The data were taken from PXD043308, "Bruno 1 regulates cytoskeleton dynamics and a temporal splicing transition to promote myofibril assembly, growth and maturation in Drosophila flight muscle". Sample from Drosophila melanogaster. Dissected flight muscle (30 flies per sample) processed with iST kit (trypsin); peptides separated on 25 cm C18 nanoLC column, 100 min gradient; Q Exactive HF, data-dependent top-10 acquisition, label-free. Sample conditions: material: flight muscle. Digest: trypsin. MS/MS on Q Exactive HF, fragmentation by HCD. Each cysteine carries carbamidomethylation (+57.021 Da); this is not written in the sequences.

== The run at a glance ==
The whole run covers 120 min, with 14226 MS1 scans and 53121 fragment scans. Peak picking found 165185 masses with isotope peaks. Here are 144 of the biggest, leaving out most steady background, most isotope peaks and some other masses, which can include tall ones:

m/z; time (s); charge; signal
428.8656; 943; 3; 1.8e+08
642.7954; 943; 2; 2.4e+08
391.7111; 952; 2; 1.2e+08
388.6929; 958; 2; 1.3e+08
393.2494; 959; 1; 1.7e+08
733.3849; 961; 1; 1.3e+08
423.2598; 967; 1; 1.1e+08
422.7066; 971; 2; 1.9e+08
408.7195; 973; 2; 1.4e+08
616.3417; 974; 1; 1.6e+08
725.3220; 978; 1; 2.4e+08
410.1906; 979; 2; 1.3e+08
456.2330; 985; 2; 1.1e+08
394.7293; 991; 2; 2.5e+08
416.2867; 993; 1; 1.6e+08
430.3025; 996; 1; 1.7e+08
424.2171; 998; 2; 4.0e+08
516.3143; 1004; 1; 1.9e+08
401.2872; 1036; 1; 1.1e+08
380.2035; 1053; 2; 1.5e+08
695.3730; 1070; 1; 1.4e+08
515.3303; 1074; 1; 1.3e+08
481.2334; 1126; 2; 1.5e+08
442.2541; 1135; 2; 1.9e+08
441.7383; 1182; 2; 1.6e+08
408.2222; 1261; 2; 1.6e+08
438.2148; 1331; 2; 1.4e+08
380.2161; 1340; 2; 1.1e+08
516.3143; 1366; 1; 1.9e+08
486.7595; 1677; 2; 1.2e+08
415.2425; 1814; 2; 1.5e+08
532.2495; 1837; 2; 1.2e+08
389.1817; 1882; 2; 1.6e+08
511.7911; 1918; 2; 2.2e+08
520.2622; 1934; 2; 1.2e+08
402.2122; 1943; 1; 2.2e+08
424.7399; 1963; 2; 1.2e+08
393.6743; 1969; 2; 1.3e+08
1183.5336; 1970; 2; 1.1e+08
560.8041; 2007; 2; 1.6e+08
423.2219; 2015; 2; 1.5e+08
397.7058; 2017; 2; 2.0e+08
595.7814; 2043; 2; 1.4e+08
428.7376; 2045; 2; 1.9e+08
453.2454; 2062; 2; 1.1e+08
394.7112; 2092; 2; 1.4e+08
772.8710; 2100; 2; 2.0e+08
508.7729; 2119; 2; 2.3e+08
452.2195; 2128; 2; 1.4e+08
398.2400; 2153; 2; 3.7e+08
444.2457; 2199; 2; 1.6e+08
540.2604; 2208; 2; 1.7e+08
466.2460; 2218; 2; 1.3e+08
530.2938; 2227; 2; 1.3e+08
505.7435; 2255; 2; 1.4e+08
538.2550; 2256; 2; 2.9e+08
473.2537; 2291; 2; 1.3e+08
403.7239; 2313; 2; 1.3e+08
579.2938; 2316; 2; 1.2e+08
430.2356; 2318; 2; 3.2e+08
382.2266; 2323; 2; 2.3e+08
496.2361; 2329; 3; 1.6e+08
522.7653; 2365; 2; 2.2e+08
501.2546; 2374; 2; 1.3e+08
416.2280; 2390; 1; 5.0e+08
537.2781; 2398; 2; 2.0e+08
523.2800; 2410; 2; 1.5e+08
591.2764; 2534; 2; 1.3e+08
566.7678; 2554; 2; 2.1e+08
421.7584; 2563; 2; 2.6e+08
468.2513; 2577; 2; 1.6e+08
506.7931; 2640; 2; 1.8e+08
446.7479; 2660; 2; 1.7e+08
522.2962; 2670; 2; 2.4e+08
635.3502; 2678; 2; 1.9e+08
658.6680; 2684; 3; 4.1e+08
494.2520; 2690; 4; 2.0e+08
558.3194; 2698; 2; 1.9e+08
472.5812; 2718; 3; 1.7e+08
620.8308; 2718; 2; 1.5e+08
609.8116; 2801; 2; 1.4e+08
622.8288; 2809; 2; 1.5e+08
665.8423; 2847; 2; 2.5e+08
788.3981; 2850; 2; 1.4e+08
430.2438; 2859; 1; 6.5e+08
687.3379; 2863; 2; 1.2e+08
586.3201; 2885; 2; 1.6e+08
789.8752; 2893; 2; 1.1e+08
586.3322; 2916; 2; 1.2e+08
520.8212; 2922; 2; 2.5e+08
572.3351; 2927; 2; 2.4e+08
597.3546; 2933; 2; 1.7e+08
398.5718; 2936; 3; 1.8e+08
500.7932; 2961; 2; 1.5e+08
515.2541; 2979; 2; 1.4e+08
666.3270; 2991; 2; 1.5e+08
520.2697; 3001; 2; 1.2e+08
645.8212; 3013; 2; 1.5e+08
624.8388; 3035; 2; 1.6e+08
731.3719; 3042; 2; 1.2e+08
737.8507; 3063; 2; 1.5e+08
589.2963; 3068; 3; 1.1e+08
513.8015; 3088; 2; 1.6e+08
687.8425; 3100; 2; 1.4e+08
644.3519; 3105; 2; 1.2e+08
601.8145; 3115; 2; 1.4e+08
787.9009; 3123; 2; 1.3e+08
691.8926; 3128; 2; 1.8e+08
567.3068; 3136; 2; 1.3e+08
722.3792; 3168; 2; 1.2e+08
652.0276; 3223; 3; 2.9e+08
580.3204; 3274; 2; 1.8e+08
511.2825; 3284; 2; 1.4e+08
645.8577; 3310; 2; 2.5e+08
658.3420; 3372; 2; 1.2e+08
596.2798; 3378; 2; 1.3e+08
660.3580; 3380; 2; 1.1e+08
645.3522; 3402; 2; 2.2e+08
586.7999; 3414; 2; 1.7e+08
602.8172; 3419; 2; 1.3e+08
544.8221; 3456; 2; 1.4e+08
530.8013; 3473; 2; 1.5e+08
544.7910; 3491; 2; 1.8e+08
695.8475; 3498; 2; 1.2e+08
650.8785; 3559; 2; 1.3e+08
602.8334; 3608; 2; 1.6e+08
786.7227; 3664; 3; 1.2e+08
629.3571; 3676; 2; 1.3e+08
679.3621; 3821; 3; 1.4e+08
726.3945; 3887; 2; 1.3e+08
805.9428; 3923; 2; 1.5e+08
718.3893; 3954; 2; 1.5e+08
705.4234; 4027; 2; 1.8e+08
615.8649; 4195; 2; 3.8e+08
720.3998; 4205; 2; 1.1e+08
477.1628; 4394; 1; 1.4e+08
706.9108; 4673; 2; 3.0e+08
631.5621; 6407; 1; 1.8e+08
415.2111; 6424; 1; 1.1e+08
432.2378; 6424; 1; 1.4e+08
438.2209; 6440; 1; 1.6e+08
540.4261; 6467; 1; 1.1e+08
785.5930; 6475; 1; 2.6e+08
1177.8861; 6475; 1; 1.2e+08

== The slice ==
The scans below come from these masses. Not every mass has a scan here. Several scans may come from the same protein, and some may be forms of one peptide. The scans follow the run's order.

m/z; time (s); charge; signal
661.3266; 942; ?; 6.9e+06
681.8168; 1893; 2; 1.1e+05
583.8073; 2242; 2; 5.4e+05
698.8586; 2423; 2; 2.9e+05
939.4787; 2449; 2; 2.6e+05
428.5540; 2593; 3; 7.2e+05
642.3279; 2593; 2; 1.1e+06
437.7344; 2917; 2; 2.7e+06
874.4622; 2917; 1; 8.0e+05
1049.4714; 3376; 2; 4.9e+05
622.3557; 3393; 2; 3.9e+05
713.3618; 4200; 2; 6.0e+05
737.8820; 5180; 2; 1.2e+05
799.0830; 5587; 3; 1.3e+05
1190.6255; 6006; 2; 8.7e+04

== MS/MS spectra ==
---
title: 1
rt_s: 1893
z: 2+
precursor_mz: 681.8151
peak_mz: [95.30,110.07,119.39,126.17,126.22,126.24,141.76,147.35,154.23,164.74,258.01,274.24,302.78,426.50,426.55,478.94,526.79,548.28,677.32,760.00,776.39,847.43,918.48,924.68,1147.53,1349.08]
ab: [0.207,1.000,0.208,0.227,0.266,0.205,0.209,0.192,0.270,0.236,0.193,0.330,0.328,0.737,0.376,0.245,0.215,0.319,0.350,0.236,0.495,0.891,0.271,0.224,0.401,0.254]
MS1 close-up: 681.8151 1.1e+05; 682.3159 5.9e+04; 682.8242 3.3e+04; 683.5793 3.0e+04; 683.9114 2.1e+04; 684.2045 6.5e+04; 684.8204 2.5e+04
Proposed sequence: TNNDAAVEAAGSSR [highly likely]
From: Esterase CG5412 (CG5412, Q9VDL1)
Explained peaks: 847.43 (y9+), 776.39 (y8+), 1147.53 (y12+), 677.32 (y7+), 548.28 (y6+)

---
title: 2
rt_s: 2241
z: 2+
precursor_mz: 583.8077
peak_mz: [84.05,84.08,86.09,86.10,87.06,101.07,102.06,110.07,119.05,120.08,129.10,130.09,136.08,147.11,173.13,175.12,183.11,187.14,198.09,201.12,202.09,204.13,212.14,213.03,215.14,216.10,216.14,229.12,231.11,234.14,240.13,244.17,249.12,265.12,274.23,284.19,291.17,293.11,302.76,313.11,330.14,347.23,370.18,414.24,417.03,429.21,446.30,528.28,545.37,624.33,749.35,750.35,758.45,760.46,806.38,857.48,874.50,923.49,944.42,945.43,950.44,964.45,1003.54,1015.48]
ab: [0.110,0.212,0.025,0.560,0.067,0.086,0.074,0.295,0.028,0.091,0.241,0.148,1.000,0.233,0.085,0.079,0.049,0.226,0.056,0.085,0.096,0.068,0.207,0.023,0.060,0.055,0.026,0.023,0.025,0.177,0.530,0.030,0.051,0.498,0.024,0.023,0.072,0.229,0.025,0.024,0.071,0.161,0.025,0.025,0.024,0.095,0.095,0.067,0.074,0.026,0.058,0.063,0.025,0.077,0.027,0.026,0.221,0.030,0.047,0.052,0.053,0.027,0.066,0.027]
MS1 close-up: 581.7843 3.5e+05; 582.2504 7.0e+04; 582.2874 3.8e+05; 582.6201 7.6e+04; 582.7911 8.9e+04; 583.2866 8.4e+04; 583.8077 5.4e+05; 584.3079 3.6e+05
Proposed sequence: YENSQVVISK [almost certain]
From: Venom dipeptidyl peptidase 4 (ome, A2RVG6)
Explained peaks: 136.08 (imm. Y), 86.10 (imm. L/I), 265.12 (a2+), 129.10 (y1-H2O+), 147.11 (y1+), 293.11 (b2+), 874.50 (y8+), 84.08 (imm. K-NH3), 234.14 (y2+), 347.23 (y3+), 130.09 (y1-NH3+), 84.05 (imm. E-H2O), 429.21 (internal-NSQV), 446.30 (y4+), 101.07 (imm. Q), 201.12 (internal-IS), 173.13 (internal-IS-CO), 760.46 (y7+), 545.37 (y5+), 102.06 (imm. E), 330.14 (internal-NSQ), 87.06 (imm. N), 1003.54 (y9+), 198.09 (internal-SQ-H2O), 216.10 (internal-SQ), 183.11 (internal-IS-H2O), 216.14 (y2-H2O+), 857.48 (y8-NH3+), 414.24 (internal-SQVV)

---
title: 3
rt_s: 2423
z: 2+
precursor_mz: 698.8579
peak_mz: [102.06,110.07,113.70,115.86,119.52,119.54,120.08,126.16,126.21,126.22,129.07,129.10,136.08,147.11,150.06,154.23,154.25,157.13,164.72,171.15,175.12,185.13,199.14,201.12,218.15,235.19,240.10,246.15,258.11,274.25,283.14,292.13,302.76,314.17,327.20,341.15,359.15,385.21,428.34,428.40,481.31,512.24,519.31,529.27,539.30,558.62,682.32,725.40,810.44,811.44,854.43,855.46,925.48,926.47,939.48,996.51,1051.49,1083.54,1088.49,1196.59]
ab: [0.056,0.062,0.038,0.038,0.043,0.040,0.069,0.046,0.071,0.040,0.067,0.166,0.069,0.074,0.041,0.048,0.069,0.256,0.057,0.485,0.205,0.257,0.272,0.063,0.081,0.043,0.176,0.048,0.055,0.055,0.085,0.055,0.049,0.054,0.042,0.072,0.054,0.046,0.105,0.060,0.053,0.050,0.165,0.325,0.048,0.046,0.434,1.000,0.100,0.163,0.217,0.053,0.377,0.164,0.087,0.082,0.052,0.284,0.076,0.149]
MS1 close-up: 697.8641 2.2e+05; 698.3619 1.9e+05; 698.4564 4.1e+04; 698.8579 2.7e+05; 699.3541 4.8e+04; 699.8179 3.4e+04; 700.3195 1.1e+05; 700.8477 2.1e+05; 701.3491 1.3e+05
Proposed sequence: ALESAAEPVPEQR [almost certain]
From: Esterase CG5412 (CG5412, Q9VDL1)
Explained peaks: 725.40 (y6+), 925.48 (y8+), 529.27 (y4+), 1083.54 (y10+), 185.13 (b2+), 157.13 (a2+), 854.43 (y7+), 175.12 (y1+), 240.10 (internal-EQ-H2O), 996.51 (y9+), 102.06 (imm. E), 258.11 (internal-EQ), 314.17 (b3+), 359.15 (internal-ESAA), 512.24 (y4-NH3+)

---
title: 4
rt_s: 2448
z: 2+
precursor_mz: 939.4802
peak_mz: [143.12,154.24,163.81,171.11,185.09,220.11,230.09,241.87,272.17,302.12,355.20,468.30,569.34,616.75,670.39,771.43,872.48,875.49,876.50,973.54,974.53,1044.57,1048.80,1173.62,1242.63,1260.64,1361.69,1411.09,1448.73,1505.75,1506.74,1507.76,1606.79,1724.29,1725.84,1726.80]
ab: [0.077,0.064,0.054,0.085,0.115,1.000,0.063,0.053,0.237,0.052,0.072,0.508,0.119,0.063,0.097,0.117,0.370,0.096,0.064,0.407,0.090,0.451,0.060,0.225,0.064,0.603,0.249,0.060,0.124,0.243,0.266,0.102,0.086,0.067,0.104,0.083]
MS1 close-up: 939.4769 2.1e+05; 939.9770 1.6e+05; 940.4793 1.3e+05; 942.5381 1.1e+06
Proposed sequence: AVTTGSTSEATTTTTPVPR [almost certain]
From: Mitochondrial thiamine pyrophosphate carrier (Tpc1, Q7K0L7)
Explained peaks: 1260.64 (y12+), 468.30 (y4+), 1044.57 (y10+), 973.54 (y9+), 872.48 (y8+), 1361.69 (y13+), 1505.75 (y15+), 272.17 (y2+), 1173.62 (y11+), 1448.73 (y14+), 569.34 (y5+), 771.43 (y7+), 670.39 (y6+), 1606.79 (b17+), 171.11 (b2+), 143.12 (a2+), 355.20 (b4-H2O+), 1242.63 (y12-H2O+)

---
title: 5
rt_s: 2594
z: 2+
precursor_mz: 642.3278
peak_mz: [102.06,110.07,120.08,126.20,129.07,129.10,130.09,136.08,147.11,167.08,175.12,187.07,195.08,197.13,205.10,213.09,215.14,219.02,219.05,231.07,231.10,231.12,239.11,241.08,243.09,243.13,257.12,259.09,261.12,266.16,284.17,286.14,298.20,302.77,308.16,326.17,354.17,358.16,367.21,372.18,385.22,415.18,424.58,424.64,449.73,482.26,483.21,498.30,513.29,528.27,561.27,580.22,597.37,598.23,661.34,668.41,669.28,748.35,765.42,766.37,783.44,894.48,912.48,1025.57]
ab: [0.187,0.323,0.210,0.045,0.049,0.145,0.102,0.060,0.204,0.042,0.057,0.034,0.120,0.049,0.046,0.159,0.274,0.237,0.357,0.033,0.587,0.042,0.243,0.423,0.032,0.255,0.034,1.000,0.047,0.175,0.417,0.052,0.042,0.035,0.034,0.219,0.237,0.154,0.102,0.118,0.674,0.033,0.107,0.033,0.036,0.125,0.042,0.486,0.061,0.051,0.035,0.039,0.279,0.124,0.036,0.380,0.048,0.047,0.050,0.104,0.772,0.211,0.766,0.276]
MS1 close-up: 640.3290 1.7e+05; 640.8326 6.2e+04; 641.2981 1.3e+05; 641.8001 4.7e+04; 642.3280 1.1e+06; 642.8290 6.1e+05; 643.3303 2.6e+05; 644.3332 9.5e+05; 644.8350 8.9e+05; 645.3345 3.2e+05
Proposed sequence: EEIEDAVITHK [almost certain]
From: Fatty acid desaturase (Desat1, Q9U972)
Explained peaks: 259.09 (b2+), 783.44 (y7+), 912.48 (y8+), 385.22 (y3+), 231.10 (a2+), 498.30 (y4+), 241.08 (b2-H2O+), 284.17 (y2+), 668.41 (y6+), 110.07 (imm. H), 597.37 (y5+), 1025.57 (y9+), 215.14 (internal-IT), 243.13 (internal-EI), 239.11 (internal-TH), 354.17 (b3-H2O+), 147.11 (y1+), 102.06 (a1+), 266.16 (y2-H2O+), 358.16 (internal-IED), 129.10 (y1-H2O+), 598.23 (b5-H2O+), 372.18 (b3+), 367.21 (y3-H2O+), 130.09 (y1-NH3+), 513.29 (y9++), 286.14 (internal-DAV), 765.42 (y7-H2O+), 197.13 (internal-IT-H2O), 669.28 (b6-H2O+), 483.21 (b4-H2O+), 187.07 (internal-DA), 415.18 (internal-EDAV)

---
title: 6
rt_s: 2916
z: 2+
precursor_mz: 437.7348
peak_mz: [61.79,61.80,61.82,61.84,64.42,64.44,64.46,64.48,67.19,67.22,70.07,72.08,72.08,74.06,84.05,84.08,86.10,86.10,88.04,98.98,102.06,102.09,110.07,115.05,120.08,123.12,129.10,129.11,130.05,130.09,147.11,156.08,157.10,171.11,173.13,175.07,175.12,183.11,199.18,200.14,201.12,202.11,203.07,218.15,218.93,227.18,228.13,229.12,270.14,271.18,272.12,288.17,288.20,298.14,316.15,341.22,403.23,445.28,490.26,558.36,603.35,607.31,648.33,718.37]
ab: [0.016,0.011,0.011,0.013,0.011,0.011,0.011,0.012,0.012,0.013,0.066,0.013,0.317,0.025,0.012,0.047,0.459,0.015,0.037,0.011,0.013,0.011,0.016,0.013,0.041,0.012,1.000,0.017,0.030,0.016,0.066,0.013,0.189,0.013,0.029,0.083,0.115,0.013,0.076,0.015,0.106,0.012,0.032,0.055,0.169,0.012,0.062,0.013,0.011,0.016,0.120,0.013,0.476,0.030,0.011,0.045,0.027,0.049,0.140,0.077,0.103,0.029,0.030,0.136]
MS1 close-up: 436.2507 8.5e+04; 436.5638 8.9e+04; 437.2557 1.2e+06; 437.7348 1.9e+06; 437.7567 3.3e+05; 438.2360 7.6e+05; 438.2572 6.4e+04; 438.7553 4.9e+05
Proposed sequence: GVDLSDLR [almost certain]
From: Fatty acid desaturase (Desat1, Q9U972)
Explained peaks: 129.10 (a2+), 288.20 (y2+), 86.10 (imm. L/I), 72.08 (imm. V), 157.10 (b2+), 490.26 (y4+), 718.37 (y6+), 272.12 (b3+), 175.12 (y1+), 201.12 (internal-LS), 603.35 (y5+), 175.07 (internal-SD-CO), 88.04 (imm. D), 203.07 (internal-SD), 173.13 (internal-LS-CO), 403.23 (y3+), 129.11 (imm. R), 271.18 (y2-NH3+), 183.11 (internal-LS-H2O), 229.12 (internal-DL)

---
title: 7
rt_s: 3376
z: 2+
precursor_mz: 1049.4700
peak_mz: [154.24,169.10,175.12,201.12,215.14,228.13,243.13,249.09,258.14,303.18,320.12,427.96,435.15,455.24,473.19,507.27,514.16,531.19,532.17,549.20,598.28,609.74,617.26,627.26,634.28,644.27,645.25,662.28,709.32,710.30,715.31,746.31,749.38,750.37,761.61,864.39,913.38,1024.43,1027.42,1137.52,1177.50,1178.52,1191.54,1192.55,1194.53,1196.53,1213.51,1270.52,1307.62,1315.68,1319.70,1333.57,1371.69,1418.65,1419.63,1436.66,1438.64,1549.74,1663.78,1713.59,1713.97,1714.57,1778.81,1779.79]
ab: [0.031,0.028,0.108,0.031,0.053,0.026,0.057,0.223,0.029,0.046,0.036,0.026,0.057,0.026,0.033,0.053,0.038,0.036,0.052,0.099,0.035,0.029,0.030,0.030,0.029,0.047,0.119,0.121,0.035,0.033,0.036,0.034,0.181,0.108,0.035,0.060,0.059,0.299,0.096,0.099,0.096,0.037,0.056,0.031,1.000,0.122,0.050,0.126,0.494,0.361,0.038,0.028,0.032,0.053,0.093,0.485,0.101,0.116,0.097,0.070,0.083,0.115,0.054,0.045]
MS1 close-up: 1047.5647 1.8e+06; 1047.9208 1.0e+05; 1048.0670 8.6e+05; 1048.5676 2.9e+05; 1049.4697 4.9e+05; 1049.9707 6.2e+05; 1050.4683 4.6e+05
Proposed sequence: M(+15.99)TADNIEIGICDQNGFQR [almost certain]
From: Proteasome subunit alpha type-2 (Prosalpha2, P40301)
Explained peaks: 1194.53 (y10+), 1307.62 (y11+), 1436.66 (y12+), 1024.43 (y8+), 249.09 (b2+), 749.38 (y6+), 662.28 (b6+), 645.25 (b6-NH3+), 1549.74 (y13+), 175.12 (y1+), 1137.52 (y9+), 549.20 (b5+), 1663.78 (y14+), 1177.50 (y10-NH3+), 1419.63 (y12-NH3+), 864.39 (y7+), 243.13 (internal-IE), 435.15 (b4+), 1778.81 (y15+), 507.27 (y4+), 1418.65 (y12-H2O+), 215.14 (internal-IE-CO), 532.17 (b5-NH3+), 644.27 (b6-H2O+), 303.18 (y2+), 320.12 (b3+), 531.19 (b5-H2O+), 598.28 (b6-CH4SO+), 634.28 (a6+)

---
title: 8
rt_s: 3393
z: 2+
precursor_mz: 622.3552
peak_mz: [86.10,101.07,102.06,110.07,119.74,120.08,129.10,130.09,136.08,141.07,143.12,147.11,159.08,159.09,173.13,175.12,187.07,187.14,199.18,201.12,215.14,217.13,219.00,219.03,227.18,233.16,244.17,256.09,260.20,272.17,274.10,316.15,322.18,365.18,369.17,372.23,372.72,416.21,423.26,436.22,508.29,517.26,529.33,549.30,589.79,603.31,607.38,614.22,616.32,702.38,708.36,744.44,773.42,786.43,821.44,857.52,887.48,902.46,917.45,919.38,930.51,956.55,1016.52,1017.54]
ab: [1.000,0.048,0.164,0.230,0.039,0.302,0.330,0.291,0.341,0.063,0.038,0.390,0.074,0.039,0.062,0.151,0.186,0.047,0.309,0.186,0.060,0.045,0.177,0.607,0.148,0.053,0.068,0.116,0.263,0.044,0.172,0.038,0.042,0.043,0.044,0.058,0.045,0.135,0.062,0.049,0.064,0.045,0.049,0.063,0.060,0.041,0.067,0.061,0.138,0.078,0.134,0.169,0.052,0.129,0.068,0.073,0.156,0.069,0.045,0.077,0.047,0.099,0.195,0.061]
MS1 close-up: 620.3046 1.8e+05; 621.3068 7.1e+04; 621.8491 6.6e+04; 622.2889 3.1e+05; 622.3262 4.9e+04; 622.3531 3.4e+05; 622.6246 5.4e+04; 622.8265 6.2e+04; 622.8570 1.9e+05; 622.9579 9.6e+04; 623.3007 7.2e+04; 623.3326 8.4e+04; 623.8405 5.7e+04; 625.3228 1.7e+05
Proposed sequence: GESLLHAIYLK [almost certain]
From: Venom dipeptidyl peptidase 4 (ome, A2RVG6)
Explained peaks: 86.10 (imm. L/I), 147.11 (y1+), 136.08 (imm. Y), 129.10 (y1-H2O+), 199.18 (internal-LL-CO), 130.09 (y1-NH3+), 260.20 (y2+), 110.07 (imm. H), 187.07 (b2+), 201.12 (internal-SL), 274.10 (b3+), 744.44 (y6+), 102.06 (imm. E), 227.18 (internal-LL), 708.36 (b7+), 256.09 (b3-H2O+), 159.08 (a2+), 857.52 (y7+), 821.44 (b8+), 607.38 (y5+), 549.30 (b10++), 423.26 (y3+), 173.13 (internal-SL-CO), 529.33 (y9++), 372.72 (y6++), 369.17 (b4-H2O+)

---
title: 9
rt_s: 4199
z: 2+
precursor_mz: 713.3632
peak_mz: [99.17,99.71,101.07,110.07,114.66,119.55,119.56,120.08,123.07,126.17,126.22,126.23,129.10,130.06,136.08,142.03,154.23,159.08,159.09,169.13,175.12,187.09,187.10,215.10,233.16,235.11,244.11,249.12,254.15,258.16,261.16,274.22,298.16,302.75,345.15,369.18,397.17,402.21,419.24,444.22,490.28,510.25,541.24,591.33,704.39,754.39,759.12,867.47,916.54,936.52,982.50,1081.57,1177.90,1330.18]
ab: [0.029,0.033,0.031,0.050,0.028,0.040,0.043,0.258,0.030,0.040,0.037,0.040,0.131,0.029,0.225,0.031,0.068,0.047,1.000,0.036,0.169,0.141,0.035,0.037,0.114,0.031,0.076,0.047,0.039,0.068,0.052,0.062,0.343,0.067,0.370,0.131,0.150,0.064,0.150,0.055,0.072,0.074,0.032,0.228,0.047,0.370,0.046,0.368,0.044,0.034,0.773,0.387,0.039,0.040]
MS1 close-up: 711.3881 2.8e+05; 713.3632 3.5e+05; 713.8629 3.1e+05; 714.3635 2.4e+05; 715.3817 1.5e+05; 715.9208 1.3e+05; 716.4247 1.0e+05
Proposed sequence: TGWVDLYTAPFR [almost certain]
From: Venom dipeptidyl peptidase 4 (ome, A2RVG6)
Explained peaks: 159.09 (imm. W), 982.50 (y8+), 1081.57 (y9+), 345.15 (b3+), 754.39 (y6+), 867.47 (y7+), 120.08 (imm. F), 591.33 (y5+), 136.08 (imm. Y), 175.12 (y1+), 419.24 (y3+), 244.11 (internal-GW), 490.28 (y4+), 402.21 (y3-NH3+), 444.22 (b4+), 159.08 (b2+), 215.10 (internal-VD), 541.24 (b5-H2O+)

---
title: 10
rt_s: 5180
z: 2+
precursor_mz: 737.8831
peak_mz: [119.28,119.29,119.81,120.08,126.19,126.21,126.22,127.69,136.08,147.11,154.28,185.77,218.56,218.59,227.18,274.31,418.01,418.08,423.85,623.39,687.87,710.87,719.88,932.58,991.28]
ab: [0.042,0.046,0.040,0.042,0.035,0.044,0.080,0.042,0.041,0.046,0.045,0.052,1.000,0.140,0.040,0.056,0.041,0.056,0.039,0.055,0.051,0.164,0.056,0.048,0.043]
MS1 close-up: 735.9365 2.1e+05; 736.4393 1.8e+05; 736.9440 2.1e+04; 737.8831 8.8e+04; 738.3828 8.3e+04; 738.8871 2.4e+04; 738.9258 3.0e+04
Proposed sequence: no confident match

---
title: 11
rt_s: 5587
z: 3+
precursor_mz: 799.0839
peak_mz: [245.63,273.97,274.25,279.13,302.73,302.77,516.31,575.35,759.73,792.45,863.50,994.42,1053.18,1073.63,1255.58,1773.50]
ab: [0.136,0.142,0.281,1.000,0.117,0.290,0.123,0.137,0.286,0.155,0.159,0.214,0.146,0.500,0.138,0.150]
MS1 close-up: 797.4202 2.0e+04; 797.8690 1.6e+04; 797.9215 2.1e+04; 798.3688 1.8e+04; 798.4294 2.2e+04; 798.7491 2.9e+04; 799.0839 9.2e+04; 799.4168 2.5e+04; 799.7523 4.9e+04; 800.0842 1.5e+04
Proposed sequence: AFDDM(+15.99)ADIVLDVPLAYIILDR as its M+1 isotope [about even]
From: Programmed cell death protein 4 (Pdcd4, Q9VY91), if the peptide is right
Explained peaks: 1073.63 (y9+), 994.42 (b9+), 863.50 (y7+), 516.31 (y4+)

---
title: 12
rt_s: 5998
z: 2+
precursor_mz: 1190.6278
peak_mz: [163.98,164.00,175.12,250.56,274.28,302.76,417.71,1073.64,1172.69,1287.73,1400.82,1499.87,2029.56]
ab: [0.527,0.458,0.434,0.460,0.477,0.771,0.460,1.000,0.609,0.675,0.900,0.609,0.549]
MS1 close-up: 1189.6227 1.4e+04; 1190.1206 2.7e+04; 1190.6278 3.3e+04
Proposed sequence: AFDDMADIVLDVPLAYIILDR as its M+2 isotope [highly likely]
From: Programmed cell death protein 4 (Pdcd4, Q9VY91)
Explained peaks: 1073.64 (y9+), 1400.82 (y12+), 1287.73 (y11+), 1172.69 (y10+), 1499.87 (y13+), 175.12 (y1+)

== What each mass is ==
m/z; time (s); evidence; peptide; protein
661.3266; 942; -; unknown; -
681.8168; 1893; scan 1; TNNDAAVEAAGSSR; CG5412
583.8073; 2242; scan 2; YENSQVVISK; ome
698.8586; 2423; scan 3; ALESAAEPVPEQR; CG5412
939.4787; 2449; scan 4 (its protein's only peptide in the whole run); AVTTGSTSEATTTTTPVPR; Tpc1 (rests on one peptide)
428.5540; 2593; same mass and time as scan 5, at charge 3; EEIEDAVITHK; Desat1
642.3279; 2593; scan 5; EEIEDAVITHK; Desat1
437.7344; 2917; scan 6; GVDLSDLR; Desat1
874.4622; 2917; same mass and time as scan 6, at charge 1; GVDLSDLR; Desat1
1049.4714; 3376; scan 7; M(+15.99)TADNIEIGICDQNGFQR; Prosalpha2
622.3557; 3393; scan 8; GESLLHAIYLK; ome
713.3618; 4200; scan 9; TGWVDLYTAPFR; ome
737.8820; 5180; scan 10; unknown; -
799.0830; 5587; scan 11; AFDDM(+15.99)ADIVLDVPLAYIILDR as its M+1 isotope (uncertain); Pdcd4, if the peptide is right
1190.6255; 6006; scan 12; AFDDMADIVLDVPLAYIILDR as its M+2 isotope; Pdcd4

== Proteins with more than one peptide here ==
- Scans 1 and 3: 2 peptides of Esterase CG5412 (CG5412, Q9VDL1). These scans cover residues 2-15 and 74-86 of its 279 residues.
- Scans 2, 8 and 9: 3 peptides of Venom dipeptidyl peptidase 4 (ome, A2RVG6). These scans cover residues 606-617, 747-756 and 856-866 of its 1040 residues.
- Scans 5 and 6: 2 peptides of Fatty acid desaturase (Desat1, Q9U972). These scans cover residues 199-206 and 370-380 of its 383 residues.